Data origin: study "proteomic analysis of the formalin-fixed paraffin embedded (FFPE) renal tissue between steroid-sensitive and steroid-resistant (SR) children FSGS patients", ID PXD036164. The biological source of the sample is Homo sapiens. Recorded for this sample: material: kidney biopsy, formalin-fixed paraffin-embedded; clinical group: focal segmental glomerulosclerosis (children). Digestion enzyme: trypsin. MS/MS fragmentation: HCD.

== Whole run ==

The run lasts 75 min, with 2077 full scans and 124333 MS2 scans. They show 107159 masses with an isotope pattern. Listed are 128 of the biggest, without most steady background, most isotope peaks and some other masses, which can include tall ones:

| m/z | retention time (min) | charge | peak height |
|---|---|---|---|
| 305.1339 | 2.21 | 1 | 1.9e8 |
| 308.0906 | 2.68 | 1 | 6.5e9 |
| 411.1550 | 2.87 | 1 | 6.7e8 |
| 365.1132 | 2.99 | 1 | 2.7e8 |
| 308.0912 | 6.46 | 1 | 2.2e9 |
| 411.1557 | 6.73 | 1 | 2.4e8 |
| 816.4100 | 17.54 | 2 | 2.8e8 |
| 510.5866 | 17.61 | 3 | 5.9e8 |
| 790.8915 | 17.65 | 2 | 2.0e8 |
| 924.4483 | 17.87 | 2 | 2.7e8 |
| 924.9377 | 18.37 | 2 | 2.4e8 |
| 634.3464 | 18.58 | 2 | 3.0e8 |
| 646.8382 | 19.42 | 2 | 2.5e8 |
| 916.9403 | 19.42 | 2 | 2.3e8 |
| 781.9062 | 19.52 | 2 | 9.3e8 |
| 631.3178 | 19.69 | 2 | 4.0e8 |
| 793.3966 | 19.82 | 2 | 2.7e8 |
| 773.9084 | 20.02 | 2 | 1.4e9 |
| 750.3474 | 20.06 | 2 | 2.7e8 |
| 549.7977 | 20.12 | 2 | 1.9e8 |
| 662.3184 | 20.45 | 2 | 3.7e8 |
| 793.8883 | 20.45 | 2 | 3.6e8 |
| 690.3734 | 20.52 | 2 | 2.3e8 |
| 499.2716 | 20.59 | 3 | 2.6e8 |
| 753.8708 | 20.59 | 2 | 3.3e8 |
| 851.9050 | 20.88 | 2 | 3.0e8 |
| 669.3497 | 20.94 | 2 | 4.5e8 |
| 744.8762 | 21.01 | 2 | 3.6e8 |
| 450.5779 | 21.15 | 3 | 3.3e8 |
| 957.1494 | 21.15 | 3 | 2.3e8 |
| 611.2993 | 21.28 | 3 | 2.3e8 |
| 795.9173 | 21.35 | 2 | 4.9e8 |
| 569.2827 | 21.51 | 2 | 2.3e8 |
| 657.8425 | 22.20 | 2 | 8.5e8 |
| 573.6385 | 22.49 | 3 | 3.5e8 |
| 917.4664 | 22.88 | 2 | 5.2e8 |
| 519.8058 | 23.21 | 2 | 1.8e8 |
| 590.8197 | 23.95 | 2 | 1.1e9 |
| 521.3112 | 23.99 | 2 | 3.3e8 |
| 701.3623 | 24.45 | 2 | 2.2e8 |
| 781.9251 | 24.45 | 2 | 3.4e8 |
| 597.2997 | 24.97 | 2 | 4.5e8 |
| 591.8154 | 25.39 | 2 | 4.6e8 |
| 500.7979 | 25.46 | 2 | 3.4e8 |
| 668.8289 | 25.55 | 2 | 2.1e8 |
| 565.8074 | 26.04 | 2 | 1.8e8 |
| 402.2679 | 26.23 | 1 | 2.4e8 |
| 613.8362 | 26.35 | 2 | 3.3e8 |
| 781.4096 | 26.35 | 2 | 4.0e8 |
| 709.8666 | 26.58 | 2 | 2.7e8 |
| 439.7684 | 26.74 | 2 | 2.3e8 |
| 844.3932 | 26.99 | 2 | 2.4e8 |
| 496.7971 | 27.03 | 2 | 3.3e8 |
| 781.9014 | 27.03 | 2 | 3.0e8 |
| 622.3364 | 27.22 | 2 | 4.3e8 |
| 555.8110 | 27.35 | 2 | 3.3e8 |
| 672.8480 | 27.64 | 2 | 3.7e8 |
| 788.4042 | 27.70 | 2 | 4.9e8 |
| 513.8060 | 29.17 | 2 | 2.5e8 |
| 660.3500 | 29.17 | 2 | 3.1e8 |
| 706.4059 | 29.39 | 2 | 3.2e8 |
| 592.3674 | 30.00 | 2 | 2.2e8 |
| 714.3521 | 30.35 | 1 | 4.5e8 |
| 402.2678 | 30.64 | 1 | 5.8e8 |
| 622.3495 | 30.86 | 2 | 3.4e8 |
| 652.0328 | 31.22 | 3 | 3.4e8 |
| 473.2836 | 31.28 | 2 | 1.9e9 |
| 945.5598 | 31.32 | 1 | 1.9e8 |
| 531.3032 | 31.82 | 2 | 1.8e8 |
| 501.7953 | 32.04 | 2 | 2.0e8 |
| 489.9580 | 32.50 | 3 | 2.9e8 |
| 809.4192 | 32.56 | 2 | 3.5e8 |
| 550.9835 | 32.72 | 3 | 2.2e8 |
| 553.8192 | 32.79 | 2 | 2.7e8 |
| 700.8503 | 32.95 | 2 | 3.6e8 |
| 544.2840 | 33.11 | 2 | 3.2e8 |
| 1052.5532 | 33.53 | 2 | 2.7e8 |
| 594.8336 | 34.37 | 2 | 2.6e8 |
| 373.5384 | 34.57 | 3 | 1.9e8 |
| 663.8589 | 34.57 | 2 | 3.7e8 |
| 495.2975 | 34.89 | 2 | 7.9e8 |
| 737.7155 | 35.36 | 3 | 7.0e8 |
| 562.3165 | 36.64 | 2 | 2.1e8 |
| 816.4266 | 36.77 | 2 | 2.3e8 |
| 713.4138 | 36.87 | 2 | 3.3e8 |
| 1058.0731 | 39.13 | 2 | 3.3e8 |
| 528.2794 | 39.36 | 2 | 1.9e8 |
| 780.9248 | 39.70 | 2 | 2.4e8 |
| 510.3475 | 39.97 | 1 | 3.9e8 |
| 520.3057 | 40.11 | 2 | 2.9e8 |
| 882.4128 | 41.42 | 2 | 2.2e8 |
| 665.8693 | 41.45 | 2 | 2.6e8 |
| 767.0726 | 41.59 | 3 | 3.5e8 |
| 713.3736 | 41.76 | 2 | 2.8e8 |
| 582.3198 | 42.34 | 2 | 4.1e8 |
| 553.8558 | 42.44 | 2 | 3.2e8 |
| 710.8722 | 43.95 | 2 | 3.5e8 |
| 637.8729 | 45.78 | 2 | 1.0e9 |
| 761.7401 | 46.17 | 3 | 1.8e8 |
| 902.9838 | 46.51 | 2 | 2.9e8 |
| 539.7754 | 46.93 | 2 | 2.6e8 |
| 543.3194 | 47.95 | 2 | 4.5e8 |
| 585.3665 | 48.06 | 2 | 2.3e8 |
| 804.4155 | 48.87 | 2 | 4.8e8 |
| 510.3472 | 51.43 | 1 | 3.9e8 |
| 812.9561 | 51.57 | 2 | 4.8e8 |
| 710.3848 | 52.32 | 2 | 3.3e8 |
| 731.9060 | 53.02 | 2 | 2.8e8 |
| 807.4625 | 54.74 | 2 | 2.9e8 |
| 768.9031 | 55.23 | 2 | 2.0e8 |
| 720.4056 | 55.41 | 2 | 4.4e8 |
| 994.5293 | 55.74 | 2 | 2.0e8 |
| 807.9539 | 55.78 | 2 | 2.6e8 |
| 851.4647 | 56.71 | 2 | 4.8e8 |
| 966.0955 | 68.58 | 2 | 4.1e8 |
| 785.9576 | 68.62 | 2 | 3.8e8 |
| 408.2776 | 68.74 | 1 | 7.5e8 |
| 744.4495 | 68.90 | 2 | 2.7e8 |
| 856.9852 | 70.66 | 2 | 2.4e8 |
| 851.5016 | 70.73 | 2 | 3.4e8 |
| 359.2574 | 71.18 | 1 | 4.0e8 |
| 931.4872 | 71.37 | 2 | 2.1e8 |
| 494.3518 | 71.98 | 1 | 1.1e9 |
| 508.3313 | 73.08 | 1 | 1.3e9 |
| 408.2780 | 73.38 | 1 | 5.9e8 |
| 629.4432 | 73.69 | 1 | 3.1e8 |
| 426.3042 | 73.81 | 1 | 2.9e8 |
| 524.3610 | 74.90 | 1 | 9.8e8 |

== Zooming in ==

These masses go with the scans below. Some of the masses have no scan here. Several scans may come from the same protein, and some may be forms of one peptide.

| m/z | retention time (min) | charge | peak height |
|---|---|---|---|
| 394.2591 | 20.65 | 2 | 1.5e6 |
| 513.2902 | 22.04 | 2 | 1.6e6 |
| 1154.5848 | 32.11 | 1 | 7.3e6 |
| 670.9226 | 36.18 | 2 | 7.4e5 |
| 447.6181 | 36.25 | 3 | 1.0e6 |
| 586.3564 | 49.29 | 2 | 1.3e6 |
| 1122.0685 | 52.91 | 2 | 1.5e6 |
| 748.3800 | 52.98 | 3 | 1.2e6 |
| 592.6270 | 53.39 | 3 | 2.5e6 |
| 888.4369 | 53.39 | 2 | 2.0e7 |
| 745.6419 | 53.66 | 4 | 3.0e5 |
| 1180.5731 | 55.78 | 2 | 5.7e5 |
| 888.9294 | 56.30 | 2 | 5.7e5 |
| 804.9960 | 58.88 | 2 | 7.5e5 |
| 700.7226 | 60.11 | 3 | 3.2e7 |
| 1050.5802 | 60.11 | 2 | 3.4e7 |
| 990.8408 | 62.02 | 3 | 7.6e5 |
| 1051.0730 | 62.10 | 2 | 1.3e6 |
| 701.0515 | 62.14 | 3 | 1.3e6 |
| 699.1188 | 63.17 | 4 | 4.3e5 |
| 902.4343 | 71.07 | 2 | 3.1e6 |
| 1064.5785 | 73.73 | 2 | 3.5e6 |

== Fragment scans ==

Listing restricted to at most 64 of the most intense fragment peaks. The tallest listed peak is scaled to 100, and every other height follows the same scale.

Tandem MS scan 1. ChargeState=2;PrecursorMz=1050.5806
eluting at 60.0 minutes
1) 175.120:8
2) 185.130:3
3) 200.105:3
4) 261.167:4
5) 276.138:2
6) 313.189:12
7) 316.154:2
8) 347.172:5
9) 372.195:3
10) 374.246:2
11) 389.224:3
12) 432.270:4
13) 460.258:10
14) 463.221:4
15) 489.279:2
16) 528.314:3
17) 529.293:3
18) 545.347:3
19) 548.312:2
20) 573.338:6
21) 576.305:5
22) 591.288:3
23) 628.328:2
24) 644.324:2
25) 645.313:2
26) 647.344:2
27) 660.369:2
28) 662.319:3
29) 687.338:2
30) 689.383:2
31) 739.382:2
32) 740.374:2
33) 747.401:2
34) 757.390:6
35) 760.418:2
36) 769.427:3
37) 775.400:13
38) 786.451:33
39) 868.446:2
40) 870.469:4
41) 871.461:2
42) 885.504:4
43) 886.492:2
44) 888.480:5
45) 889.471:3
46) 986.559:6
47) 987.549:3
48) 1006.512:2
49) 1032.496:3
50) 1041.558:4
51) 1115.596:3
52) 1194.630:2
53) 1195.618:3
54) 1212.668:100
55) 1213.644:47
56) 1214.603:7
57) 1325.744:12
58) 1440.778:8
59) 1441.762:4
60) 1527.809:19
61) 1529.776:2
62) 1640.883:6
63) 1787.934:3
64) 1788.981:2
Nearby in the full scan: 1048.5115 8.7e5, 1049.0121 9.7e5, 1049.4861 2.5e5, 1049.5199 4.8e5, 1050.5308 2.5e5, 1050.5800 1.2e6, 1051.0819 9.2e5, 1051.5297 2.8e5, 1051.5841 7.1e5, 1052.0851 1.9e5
Sequence: IAQFLSDIPETVPLSTVNR, probability 99%
Protein: 3-ketoacyl-CoA thiolase, peroxisomal (ACAA1, P09110)
Assignments:
  175.12 y1
  185.13 b2
  200.11 internal-AQ
  313.19 b3
  347.17 internal-AQF
  460.26 b4
  463.22 internal-FLSD
  489.28 y4
  545.35 a5
  573.34 b5
  576.31 y5
  660.37 b6
  689.38 y6
  747.40 a7
  757.39 b7-H2O
  769.43 y7-NH3
  775.40 b7
  786.45 y7
  870.47 b8-H2O
  871.46 b8-NH3
  885.50 y8
  888.48 b8
  986.56 y9
  1041.56 p-H2O²⁺
  1115.60 y10
  1194.63 y11-H2O
  1195.62 y11-NH3
  1212.67 y11
  1325.74 y12
  1440.78 y13
  1527.81 y14
  1640.88 y15
  1787.93 y16

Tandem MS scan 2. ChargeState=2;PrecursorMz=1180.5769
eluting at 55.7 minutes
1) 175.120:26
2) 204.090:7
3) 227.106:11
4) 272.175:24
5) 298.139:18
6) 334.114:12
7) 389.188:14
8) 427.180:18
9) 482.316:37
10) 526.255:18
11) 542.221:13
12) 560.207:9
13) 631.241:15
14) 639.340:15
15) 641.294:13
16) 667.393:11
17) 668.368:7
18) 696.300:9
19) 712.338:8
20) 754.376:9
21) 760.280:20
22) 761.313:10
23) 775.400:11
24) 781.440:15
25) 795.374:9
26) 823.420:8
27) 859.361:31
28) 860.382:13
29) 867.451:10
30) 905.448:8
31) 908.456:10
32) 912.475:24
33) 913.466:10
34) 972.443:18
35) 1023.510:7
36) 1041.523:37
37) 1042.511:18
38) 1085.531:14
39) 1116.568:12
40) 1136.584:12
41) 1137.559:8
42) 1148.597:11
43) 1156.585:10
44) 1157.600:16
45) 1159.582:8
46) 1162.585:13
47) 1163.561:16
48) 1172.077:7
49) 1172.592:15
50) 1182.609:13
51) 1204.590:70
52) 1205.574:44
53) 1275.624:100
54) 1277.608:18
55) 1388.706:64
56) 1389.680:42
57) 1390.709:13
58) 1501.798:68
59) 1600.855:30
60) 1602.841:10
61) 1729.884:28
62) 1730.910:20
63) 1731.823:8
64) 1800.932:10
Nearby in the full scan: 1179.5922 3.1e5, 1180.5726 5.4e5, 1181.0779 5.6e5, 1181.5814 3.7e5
Sequence: AM[Oxidation]DPEAEVLLAYEMNGQPLPR, probability 99%
Protein: Sulfite oxidase, mitochondrial (SUOX, P51687)
Assignments:
  175.12 y1
  227.11 internal-PE
  272.18 y2
  334.11 b3
  482.32 y4
  526.26 internal-PEAEV
  560.21 b5
  631.24 b6
  639.34 internal-PEAEVL
  667.39 y6
  760.28 b7
  781.44 y7
  859.36 b8
  912.48 y8
  972.44 b9
  1023.51 y9-H2O
  1041.52 y9
  1085.53 b10
  1156.59 b11
  1172.08 p-NH3²⁺
  1204.59 y10
  1275.62 y11
  1388.71 y12
  1501.80 y13
  1600.86 y14
  1729.88 y15
  1800.93 y16

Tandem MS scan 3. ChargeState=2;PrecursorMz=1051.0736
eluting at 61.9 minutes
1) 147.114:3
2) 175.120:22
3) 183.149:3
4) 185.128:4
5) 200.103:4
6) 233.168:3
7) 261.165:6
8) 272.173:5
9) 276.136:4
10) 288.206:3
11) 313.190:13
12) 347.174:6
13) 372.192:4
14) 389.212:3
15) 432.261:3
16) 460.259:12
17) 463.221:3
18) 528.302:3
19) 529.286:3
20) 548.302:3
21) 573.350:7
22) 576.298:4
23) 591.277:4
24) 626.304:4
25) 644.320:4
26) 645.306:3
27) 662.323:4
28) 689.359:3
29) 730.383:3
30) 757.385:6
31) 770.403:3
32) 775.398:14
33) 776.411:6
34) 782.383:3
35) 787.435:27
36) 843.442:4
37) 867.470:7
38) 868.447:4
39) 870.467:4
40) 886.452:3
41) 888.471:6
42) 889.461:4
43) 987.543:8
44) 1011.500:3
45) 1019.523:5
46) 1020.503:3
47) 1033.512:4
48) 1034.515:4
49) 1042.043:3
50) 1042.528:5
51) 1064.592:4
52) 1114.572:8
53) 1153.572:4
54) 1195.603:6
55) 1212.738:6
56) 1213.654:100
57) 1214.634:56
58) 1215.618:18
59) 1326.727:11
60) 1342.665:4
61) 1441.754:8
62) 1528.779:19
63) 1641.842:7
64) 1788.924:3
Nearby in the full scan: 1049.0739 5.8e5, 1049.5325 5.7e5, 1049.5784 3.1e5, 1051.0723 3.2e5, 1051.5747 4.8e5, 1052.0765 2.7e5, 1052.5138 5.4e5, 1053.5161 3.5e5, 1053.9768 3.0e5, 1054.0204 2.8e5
Compared with scan 1, this peptide measures about 0.99 Da heavier. Shared peaks include that scan's b2, b3, b4, b5, b7, b8 and y1. Moved by the same mass: scan 1's y7 to 787.44, y9 to 987.54, y11 to 1213.65, y12 to 1326.73, y13 to 1441.75.
Sequence: IAQFLSDIPETVPLSTVN[Deamidated]R, probability 98%
Protein: 3-ketoacyl-CoA thiolase, peroxisomal (ACAA1, P09110)
Assignments:
  175.12 y1
  185.13 b2
  200.10 internal-AQ
  276.14 internal-QF
  313.19 b3
  347.17 internal-AQF
  372.19 y3-NH3
  389.21 y3
  432.26 a4
  460.26 b4
  463.22 internal-FLSD
  573.35 b5
  757.39 b7-H2O
  770.40 y7-NH3
  775.40 b7
  787.44 y7
  870.47 b8-H2O
  886.45 y16-NH3²⁺
  888.47 b8
  987.54 y9
  1042.04 p-H2O²⁺
  1114.57 b10
  1213.65 y11
  1215.62 b11
  1326.73 y12
  1441.75 y13
  1528.78 y14
  1641.84 y15
  1788.92 y16

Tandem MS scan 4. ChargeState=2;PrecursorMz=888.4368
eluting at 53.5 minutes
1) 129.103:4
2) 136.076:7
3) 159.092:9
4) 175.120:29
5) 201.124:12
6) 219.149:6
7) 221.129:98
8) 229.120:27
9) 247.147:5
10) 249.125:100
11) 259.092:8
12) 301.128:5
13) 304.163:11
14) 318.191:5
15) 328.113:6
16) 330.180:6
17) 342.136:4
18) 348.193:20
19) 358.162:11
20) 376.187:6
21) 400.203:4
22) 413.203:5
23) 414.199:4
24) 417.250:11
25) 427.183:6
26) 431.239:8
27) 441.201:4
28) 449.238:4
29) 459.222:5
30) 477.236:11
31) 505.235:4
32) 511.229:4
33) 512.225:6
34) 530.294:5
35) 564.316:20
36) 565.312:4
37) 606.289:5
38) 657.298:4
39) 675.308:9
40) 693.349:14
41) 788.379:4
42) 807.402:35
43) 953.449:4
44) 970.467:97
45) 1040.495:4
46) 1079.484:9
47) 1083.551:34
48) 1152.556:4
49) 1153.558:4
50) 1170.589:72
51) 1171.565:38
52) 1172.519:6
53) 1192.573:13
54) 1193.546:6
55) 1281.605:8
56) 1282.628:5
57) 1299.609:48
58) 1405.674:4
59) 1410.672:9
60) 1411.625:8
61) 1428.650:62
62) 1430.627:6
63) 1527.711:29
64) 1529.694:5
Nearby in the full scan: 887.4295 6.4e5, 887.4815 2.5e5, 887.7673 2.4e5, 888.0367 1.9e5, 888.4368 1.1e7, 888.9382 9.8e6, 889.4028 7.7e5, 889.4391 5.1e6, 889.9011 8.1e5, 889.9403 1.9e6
Sequence: TFVEESIYNEFLER, probability 99%
Protein: Aldehyde dehydrogenase X, mitochondrial (ALDH1B1, P30837)
Assignments:
  136.08 imm. Y
  175.12 y1
  201.12 internal-SI
  219.15 internal-FV-CO
  221.13 a2
  229.12 internal-VE
  247.15 internal-FV
  249.13 b2
  259.09 internal-EE
  304.16 y2
  330.18 b3-H2O
  348.19 b3
  358.16 internal-VEE
  376.19 internal-FVE
  417.25 y3
  449.24 a4
  459.22 b4-H2O
  477.24 b4
  505.24 internal-FVEE
  564.32 y4
  675.31 b6-H2O
  788.38 b7-H2O
  807.40 y6
  953.45 y7-NH3
  970.47 y7
  1083.55 y8
  1153.56 y9-NH3
  1170.59 y9
  1281.61 y10-H2O
  1410.67 y11-H2O

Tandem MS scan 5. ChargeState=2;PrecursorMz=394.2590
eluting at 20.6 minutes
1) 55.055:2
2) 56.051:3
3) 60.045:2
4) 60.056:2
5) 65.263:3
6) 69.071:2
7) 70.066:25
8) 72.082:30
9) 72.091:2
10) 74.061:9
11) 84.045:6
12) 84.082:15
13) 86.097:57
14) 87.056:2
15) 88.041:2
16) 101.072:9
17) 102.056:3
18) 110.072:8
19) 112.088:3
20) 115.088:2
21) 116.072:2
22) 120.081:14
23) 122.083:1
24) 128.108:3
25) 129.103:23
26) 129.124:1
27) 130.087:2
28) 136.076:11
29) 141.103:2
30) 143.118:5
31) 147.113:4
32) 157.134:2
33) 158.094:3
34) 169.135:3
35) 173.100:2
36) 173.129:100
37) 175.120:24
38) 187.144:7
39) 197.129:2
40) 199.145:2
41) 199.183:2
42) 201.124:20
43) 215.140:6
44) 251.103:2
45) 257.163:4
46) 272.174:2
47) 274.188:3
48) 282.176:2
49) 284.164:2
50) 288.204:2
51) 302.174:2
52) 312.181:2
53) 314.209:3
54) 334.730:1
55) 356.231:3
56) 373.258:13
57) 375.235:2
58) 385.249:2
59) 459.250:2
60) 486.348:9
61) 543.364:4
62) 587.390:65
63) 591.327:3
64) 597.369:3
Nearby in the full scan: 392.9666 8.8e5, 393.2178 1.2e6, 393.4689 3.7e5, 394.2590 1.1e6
Sequence: TVTIVVR, probability 65%; or something else, probability 35%
Protein: T-complex protein 1 subunit delta (CCT4, P50991), if the peptide is right
Assignments:
  72.08 imm. V
  74.06 a1
  86.10 imm. L/I
  112.09 imm. R-NH3
  158.09 y1-NH3
  173.13 a2
  175.12 y1
  187.14 internal-TI-CO
  197.13 internal-TI-H2O
  199.15 internal-VV
  201.12 b2
  215.14 internal-TI
  257.16 y2-NH3
  274.19 y2
  284.16 b3-H2O
  302.17 b3
  314.21 internal-VTI
  334.73 y6-H2O²⁺
  356.23 y3-NH3
  373.26 y3
  385.25 p-H2O²⁺
  587.39 y5

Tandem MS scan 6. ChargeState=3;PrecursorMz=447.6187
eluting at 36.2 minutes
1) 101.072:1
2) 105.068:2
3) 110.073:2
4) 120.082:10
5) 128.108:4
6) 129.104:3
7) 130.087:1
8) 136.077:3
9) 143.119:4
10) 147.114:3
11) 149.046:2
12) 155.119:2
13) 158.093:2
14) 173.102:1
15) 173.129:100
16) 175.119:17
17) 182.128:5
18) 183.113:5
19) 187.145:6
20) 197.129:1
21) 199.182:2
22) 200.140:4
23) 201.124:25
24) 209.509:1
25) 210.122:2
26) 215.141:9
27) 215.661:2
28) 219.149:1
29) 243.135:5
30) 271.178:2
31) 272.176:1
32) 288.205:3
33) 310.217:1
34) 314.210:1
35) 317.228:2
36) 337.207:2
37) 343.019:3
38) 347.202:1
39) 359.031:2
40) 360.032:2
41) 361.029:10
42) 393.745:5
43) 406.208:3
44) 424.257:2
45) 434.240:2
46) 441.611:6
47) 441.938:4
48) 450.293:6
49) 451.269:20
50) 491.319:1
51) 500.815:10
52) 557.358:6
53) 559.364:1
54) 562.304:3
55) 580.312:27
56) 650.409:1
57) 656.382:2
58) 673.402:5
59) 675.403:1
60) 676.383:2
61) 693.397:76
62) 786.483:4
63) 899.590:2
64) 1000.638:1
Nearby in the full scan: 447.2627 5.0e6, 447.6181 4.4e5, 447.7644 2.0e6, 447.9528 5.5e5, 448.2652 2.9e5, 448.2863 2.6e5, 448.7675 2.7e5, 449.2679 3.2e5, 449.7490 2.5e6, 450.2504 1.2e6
Sequence: QVITLLNELK[Methyl]R, probability 90%
Protein: 3-ketoacyl-CoA thiolase, peroxisomal (ACAA1, P09110)
Assignments:
  101.07 a1
  158.09 y1-NH3
  175.12 y1
  200.14 a2
  210.12 b2-H2O
  215.66 y3²⁺
  271.18 y4-H2O²⁺
  317.23 y2
  337.21 y5²⁺
  393.75 y6²⁺
  424.26 b4-H2O
  441.61 p-H2O³⁺
  441.94 p-NH3³⁺
  450.29 y7²⁺
  500.82 y8²⁺
  557.36 y9²⁺
  559.36 y4
  656.38 y5-NH3
  673.40 y5
  786.48 y6

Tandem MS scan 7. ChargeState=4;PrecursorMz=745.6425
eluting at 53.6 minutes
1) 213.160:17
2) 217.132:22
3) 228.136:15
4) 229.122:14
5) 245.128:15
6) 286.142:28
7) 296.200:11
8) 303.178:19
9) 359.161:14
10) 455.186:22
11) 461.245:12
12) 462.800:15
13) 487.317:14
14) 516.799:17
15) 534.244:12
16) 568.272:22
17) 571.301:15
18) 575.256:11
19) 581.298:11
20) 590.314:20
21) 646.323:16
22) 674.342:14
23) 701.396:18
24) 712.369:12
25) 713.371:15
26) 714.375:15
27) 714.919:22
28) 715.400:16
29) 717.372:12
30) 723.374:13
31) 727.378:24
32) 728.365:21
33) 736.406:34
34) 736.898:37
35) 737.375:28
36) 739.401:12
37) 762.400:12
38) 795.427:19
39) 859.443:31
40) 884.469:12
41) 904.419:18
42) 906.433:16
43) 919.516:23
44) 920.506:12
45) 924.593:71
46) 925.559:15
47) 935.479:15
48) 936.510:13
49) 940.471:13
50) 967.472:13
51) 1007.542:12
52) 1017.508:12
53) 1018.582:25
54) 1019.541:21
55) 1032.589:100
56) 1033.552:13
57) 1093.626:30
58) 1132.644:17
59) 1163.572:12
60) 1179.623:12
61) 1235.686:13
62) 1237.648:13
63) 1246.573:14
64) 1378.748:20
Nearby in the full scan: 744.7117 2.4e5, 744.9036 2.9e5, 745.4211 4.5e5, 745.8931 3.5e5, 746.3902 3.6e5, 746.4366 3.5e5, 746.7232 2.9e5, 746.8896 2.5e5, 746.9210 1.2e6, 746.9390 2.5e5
Sequence: DVNLRPEQLGDIC[Carbamidomethyl]VGNVLQPGAGAIM[Oxidation]AR, probability 60%; or something else, probability 40%
Protein: 3-ketoacyl-CoA thiolase, peroxisomal (ACAA1, P09110), if the peptide is right
Assignments:
  245.13 y4-NH3²⁺
  581.30 b5-NH3
  762.40 y8
  859.44 y9
  884.47 y25³⁺
  935.48 b8-NH3
  940.47 b17²⁺
  1237.65 b24²⁺

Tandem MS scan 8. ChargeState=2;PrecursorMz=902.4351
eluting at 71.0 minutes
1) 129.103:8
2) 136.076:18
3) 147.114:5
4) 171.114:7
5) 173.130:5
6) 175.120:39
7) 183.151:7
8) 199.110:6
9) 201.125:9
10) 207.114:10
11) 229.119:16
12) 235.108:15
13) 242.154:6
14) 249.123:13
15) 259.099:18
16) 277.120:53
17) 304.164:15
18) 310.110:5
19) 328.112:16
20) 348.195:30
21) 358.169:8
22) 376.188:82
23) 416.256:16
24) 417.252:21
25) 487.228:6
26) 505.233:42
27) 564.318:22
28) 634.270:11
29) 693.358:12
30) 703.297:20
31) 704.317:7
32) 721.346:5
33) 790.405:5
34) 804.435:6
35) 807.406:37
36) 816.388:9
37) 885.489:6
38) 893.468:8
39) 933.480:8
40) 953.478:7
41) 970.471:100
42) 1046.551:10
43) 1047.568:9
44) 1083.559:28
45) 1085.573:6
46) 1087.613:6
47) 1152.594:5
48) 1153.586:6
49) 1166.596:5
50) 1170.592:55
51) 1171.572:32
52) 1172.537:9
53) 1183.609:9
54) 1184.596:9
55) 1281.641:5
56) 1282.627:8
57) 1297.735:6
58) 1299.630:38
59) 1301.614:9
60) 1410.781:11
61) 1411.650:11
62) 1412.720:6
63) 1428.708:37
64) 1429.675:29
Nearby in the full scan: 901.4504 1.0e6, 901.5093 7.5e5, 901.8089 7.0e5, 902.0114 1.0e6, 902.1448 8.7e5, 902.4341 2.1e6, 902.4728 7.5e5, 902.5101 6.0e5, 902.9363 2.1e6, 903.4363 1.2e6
Compared with scan 4, this peptide measures about 28.00 Da heavier. Shared peaks include that scan's y1, y2, y3, y4, y6, y7, y8 and y9. Shifted by that mass: scan 4's b2 to 277.12, b3 to 376.19, b4 to 505.23.
Sequence: [Formyl]-TFVEESIYNEFLER, probability 85%; or something else, probability 15%
Protein: Aldehyde dehydrogenase X, mitochondrial (ALDH1B1, P30837)
Assignments:
  136.08 imm. Y
  173.13 internal-SI-CO
  175.12 y1
  201.13 internal-SI
  229.12 internal-VE
  249.12 a2
  277.12 b2
  304.16 y2
  348.20 a3
  376.19 b3
  417.25 y3
  487.23 b4-H2O
  505.23 b4
  564.32 y4
  634.27 b5
  693.36 y5
  703.30 b6-H2O
  807.41 y6
  816.39 b7-H2O
  970.47 y7
  1083.56 y8
  1170.59 y9
  1299.63 y10
  1411.65 y11-NH3

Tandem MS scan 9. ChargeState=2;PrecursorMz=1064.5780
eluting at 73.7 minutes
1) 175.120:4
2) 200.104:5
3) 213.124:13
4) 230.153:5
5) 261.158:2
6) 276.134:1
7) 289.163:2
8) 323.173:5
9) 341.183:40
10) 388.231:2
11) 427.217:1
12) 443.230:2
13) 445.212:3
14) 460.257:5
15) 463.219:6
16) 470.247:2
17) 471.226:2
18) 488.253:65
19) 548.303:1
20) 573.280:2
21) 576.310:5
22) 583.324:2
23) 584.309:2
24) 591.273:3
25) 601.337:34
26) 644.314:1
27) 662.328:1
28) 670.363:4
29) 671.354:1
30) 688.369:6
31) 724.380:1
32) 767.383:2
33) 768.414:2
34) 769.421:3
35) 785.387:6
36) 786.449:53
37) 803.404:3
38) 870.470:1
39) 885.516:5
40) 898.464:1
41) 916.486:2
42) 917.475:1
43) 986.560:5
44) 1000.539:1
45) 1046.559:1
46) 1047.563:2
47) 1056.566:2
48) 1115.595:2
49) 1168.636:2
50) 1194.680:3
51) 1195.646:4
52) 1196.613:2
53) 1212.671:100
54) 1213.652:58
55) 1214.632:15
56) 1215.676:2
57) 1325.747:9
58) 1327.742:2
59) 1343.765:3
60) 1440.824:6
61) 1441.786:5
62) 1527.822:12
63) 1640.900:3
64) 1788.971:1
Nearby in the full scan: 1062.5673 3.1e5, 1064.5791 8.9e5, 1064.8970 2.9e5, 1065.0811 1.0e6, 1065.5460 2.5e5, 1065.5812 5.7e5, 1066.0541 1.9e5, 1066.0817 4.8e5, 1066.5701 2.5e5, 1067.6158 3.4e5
Against scan 1, the neutral mass is about 27.99 Da heavier. Recurring here: scan 1's y7, y8, y9, y10, y11, y12, y14 and y15. Shifted by that mass: that scan's b2 to 213.12, b3 to 341.18, b4 to 488.25, b5 to 601.34, b6 to 688.37.
Sequence: [Formyl]-IAQFLSDIPETVPLSTVNR, probability 80%; or something else, probability 20%
Protein: 3-ketoacyl-CoA thiolase, peroxisomal (ACAA1, P09110), if the peptide is right
Assignments:
  175.12 y1
  200.10 internal-AQ
  213.12 b2
  276.13 internal-QF
  289.16 y2
  323.17 b3-H2O
  341.18 b3
  388.23 y3
  460.26 a4
  463.22 internal-FLSD
  470.25 b4-H2O
  471.23 b4-NH3
  488.25 b4
  576.31 y5
  583.32 b5-H2O
  584.31 b5-NH3
  601.34 b5
  670.36 b6-H2O
  688.37 b6
  769.42 y7-NH3
  785.39 b7-H2O
  786.45 y7
  803.40 b7
  885.52 y8
  898.46 b8-H2O
  916.49 b8
  986.56 y9
  1115.60 y10
  1195.65 y11-NH3
  1212.67 y11
  1325.75 y12
  1527.82 y14
  1640.90 y15

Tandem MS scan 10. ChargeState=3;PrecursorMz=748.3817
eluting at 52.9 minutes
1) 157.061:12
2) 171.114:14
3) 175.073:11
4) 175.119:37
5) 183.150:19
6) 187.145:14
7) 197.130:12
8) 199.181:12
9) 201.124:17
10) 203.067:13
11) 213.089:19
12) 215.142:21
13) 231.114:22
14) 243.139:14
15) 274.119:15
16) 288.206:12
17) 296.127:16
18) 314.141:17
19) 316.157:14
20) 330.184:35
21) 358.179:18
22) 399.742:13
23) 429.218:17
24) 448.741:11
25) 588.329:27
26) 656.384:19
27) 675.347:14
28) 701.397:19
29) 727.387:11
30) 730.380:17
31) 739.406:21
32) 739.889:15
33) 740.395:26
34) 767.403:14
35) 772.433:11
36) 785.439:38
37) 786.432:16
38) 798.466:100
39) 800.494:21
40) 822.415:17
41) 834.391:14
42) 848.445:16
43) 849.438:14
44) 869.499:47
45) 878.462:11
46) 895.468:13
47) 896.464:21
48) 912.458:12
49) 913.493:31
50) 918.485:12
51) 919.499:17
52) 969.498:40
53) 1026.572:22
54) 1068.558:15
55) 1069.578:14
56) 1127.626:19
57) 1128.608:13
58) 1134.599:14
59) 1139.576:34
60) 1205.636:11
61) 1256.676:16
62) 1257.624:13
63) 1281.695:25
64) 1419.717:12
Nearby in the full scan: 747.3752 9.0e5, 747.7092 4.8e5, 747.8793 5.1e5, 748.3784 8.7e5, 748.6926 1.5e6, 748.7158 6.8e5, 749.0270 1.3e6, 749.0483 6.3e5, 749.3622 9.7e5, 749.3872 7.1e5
Sequence: AVDDGYNVQPDTVAPIWNLR, probability 90%
Protein: Sulfite oxidase, mitochondrial (SUOX, P51687)
Assignments:
  171.11 b2
  175.12 y1
  288.21 y2
  399.74 y6²⁺
  588.33 y4
  701.40 y5
  798.47 y6
  869.50 y7
  1281.70 y11

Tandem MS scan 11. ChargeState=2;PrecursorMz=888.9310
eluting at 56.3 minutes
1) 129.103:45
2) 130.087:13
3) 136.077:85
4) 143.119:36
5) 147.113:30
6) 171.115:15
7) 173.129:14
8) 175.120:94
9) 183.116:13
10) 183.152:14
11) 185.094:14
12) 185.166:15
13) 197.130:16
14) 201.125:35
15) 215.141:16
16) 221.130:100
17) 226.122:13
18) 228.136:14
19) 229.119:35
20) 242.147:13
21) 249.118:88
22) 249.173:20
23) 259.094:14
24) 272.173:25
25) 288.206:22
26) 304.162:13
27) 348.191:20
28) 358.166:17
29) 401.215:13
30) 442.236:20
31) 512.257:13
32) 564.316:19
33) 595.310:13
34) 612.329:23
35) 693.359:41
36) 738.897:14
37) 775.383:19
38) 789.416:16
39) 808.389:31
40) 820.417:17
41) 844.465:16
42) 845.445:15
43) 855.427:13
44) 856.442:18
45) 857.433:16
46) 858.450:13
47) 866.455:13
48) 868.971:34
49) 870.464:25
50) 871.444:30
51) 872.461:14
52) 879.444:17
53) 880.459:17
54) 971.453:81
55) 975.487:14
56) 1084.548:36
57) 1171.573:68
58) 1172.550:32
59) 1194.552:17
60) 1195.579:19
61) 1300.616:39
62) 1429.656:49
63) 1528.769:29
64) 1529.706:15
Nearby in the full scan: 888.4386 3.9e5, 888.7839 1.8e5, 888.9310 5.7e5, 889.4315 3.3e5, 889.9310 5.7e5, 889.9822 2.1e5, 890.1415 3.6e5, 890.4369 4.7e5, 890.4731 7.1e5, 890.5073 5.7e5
Compared with scan 4, the neutral mass is about 0.99 Da heavier. Shared peaks include scan 4's b3, y1, y2 and y4. Shifted by that mass: scan 4's y6 to 808.39, y7 to 971.45, y8 to 1084.55, y9 to 1171.57.
Sequence: TFVEESIYN[Deamidated]EFLER, probability 98%
Protein: Aldehyde dehydrogenase X, mitochondrial (ALDH1B1, P30837)
Assignments:
  136.08 imm. Y
  175.12 y1
  221.13 a2
  304.16 y2
  348.19 b3
  564.32 y4
  693.36 y5
  808.39 y6
  971.45 y7
  1084.55 y8
  1171.57 y9
  1300.62 y10
  1429.66 y11

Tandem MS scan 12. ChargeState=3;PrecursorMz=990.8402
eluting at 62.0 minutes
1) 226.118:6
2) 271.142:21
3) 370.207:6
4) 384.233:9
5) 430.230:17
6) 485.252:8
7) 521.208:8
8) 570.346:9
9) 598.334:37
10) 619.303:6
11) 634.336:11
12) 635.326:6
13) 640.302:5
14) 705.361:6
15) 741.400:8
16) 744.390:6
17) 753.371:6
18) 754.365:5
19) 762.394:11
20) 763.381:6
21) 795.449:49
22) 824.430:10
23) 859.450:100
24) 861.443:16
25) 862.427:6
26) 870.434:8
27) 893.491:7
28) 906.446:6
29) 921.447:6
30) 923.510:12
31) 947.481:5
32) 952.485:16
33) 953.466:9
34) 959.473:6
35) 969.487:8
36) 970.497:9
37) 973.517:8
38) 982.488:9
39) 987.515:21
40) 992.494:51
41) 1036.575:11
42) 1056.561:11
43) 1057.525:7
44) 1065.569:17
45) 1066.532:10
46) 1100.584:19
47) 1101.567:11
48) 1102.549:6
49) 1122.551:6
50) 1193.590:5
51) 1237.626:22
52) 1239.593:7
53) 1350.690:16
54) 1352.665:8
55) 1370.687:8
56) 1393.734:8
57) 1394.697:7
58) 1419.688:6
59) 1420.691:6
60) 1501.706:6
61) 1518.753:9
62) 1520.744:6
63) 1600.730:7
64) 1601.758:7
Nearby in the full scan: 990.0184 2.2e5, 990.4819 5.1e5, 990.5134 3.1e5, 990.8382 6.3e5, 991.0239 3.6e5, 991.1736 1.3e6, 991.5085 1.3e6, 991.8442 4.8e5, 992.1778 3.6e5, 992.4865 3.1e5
Sequence: DVNLRPEQLGDIC[Trioxidation]VGNVLQPGAGAIM[Oxidation]AR, probability 40%; or something else, probability 60%
Protein: 3-ketoacyl-CoA thiolase, peroxisomal (ACAA1, P09110), if the peptide is right
Assignments:
  226.12 internal-QP
  271.14 internal-VGN
  370.21 internal-VGNV
  430.23 y9²⁺
  598.33 b5
  619.30 b11²⁺
  634.34 y6
  705.36 y7
  762.39 y8
  795.45 y9-CH4SO
  824.43 b7
  859.45 y9
  923.51 y10-CH4SO
  952.49 b8
  953.47 y19²⁺
  987.52 y10
  992.49 b18²⁺
  1065.57 b9
  1100.58 y11
  1237.63 b11
  1350.69 b12
  1501.71 b13

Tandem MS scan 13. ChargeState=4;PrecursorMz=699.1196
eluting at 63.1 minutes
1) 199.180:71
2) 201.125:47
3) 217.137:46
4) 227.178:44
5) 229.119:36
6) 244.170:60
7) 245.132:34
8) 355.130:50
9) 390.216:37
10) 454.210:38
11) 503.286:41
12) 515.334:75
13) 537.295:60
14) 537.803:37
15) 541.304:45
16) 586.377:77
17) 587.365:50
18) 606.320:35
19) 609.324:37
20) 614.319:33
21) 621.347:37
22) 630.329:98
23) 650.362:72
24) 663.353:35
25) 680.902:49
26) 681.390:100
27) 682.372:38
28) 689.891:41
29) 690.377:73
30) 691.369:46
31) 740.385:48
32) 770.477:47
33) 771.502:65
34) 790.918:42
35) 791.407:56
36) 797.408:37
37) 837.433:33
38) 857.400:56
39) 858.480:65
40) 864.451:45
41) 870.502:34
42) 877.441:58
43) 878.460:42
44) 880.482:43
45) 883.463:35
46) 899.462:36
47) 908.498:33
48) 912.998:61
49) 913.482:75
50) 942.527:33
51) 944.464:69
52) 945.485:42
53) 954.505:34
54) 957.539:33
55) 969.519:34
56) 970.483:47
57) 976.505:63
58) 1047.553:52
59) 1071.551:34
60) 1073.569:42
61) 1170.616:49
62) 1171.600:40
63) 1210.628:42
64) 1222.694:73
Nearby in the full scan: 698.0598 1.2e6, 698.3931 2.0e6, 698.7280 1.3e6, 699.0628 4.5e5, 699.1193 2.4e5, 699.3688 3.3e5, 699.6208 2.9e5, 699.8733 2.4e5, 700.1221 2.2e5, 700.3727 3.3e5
Sequence: LM[Oxidation]LAAGGPLEPFWALYAVHNQSHVR, probability 90%
Protein: Sulfite oxidase, mitochondrial (SUOX, P51687)
Assignments:
  609.32 y5-NH3
  630.33 b7
  740.39 y6
  790.92 y13²⁺
  864.45 y14²⁺
  877.44 y7
  969.52 b10
  976.51 y8
  1047.55 y9
  1073.57 y18-H2O²⁺
  1210.63 y10

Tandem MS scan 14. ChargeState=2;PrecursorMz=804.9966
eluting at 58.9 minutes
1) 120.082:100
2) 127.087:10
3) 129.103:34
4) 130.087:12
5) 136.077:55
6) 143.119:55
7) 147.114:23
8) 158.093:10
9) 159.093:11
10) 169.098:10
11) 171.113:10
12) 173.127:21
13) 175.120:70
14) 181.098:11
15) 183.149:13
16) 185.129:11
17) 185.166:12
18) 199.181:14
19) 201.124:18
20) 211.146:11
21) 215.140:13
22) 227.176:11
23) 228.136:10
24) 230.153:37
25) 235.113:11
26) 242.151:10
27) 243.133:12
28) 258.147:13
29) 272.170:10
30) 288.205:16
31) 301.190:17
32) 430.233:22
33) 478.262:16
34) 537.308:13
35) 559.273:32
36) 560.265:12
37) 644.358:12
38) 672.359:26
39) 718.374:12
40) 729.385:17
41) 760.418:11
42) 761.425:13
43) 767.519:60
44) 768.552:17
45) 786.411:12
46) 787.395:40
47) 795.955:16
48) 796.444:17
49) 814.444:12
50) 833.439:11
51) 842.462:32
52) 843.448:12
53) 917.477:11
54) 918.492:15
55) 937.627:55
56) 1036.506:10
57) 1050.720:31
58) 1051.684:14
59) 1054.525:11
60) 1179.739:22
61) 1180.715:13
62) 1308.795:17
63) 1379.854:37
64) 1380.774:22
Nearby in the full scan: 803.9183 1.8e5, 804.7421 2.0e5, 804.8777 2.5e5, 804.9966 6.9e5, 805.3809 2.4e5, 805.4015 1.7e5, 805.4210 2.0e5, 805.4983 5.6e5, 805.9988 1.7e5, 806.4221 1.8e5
Sequence: SK[Methyl]AEELGLPILGVLR, probability 90%
Protein: 3-ketoacyl-CoA thiolase, peroxisomal (ACAA1, P09110)
Assignments:
  158.09 y1-NH3
  175.12 y1
  230.15 b2
  288.21 y2
  301.19 b3
  430.23 b4
  559.27 b5
  672.36 b6
  729.39 b7
  767.52 y7
  842.46 b8
  937.63 y9
  1050.72 y10
  1179.74 y11
  1308.80 y12
  1379.85 y13

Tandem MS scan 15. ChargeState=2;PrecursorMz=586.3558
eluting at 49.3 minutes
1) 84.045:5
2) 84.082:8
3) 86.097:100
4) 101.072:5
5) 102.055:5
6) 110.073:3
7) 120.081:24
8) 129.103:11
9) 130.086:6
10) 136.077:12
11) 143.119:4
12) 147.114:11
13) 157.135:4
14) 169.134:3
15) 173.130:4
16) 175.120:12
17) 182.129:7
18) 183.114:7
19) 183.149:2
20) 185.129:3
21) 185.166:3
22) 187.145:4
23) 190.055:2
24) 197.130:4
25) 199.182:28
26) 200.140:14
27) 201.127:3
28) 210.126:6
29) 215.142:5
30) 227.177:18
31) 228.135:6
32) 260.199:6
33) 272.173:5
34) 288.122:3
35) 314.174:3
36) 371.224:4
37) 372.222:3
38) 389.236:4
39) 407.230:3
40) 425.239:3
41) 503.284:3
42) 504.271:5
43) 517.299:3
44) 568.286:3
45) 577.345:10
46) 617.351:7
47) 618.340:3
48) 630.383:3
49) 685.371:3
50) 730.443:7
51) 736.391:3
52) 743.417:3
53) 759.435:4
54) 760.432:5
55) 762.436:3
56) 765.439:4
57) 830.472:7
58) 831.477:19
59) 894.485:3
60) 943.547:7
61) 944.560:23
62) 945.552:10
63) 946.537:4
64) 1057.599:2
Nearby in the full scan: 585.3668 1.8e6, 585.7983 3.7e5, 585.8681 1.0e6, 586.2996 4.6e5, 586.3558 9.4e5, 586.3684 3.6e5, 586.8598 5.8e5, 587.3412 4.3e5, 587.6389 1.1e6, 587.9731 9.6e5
Sequence: QVITLLN[Deamidated]ELK, probability 98%
Protein: 3-ketoacyl-CoA thiolase, peroxisomal (ACAA1, P09110)
Assignments:
  84.05 imm. E-H2O
  84.08 imm. K-NH3
  86.10 imm. L/I
  101.07 a1
  102.06 imm. E
  129.10 y1-H2O
  130.09 y1-NH3
  147.11 y1
  187.15 internal-IT-CO
  197.13 internal-IT-H2O
  199.18 internal-LL-CO
  200.14 a2
  210.13 b2-H2O
  215.14 internal-IT
  227.18 internal-LL
  228.14 b2
  260.20 y2
  371.22 y3-H2O
  389.24 y3
  425.24 b4-NH3
  504.27 y4
  577.35 p-H2O²⁺
  617.35 y5
  730.44 y6
  765.44 b7-H2O
  831.48 y7
  894.49 b8-H2O
  944.56 y8

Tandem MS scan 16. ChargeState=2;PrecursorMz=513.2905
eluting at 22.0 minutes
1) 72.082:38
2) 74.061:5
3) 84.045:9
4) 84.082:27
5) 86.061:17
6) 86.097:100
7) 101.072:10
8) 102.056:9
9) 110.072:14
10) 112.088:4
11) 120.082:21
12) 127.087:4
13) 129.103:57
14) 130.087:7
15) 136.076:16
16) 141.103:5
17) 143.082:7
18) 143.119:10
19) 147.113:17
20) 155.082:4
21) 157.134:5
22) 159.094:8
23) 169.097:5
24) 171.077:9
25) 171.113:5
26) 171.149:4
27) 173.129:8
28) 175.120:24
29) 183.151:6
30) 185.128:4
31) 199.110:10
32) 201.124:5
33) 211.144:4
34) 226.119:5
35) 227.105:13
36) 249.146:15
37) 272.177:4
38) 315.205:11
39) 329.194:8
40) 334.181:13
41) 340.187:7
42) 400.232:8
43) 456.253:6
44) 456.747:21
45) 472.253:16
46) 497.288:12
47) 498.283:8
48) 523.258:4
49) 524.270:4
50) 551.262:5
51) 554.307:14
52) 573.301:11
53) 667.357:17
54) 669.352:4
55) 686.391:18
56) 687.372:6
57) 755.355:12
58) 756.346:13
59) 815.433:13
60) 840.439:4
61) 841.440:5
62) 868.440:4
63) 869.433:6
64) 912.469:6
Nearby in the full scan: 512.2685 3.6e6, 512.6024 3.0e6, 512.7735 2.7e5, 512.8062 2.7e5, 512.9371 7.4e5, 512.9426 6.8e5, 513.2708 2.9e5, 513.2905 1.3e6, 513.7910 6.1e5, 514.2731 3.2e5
Sequence: LPELTPAER, probability 99%
Protein: Galactose-1-phosphate uridylyltransferase (GALT, P07902)
Assignments:
  74.06 imm. T
  84.05 imm. E-H2O
  86.10 imm. L/I
  102.06 imm. E
  112.09 imm. R-NH3
  175.12 y1
  183.15 a2
  211.14 b2
  340.19 b3
  456.75 y8²⁺
  472.25 y4
  573.30 y5
  669.35 y6-NH3
  686.39 y6
  815.43 y7
  912.47 y8

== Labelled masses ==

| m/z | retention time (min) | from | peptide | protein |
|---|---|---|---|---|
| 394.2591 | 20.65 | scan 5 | TVTIVVR (uncertain) | CCT4, if the peptide is right |
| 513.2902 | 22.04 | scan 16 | LPELTPAER | GALT |
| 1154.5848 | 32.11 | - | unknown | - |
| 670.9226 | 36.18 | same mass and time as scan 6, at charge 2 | QVITLLNELK[Methyl]R | ACAA1 |
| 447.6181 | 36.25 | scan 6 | QVITLLNELK[Methyl]R | ACAA1 |
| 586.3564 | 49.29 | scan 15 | QVITLLN[Deamidated]ELK | ACAA1 |
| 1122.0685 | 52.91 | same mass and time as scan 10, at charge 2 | AVDDGYNVQPDTVAPIWNLR | SUOX |
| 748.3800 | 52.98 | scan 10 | AVDDGYNVQPDTVAPIWNLR | SUOX |
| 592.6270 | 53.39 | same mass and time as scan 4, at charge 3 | TFVEESIYNEFLER | ALDH1B1 |
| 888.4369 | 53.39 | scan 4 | TFVEESIYNEFLER | ALDH1B1 |
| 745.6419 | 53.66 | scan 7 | DVNLRPEQLGDIC[Carbamidomethyl]VGNVLQPGAGAIM[Oxidation]AR (uncertain) | ACAA1, if the peptide is right |
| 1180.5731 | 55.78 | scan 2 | AM[Oxidation]DPEAEVLLAYEMNGQPLPR | SUOX |
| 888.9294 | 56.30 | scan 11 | TFVEESIYN[Deamidated]EFLER | ALDH1B1 |
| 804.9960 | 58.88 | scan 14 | SK[Methyl]AEELGLPILGVLR | ACAA1 |
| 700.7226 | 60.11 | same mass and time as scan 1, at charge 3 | IAQFLSDIPETVPLSTVNR | ACAA1 |
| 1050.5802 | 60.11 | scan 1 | IAQFLSDIPETVPLSTVNR | ACAA1 |
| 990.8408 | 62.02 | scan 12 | DVNLRPEQLGDIC[Trioxidation]VGNVLQPGAGAIM[Oxidation]AR (only a guess) | ACAA1, if the peptide is right |
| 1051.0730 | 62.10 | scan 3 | IAQFLSDIPETVPLSTVN[Deamidated]R | ACAA1 |
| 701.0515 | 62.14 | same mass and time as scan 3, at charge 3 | IAQFLSDIPETVPLSTVN[Deamidated]R | ACAA1 |
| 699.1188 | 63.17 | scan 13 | LM[Oxidation]LAAGGPLEPFWALYAVHNQSHVR | SUOX |
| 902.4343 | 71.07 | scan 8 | [Formyl]-TFVEESIYNEFLER | ALDH1B1 |
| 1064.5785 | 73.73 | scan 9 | [Formyl]-IAQFLSDIPETVPLSTVNR (uncertain) | ACAA1, if the peptide is right |

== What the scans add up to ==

- Scans 1, 3, 6, 14 and 15: 4 peptides of 3-ketoacyl-CoA thiolase, peroxisomal (ACAA1, P09110). These scans cover residues 103-121, 291-305 and 386-396 of its 424 residues. Scans 7, 9 and 12 may belong here too.
- Scans 2, 10 and 13: 3 peptides of Sulfite oxidase, mitochondrial (SUOX, P51687). These scans cover residues 125-149, 339-359 and 510-529 of its 545 residues.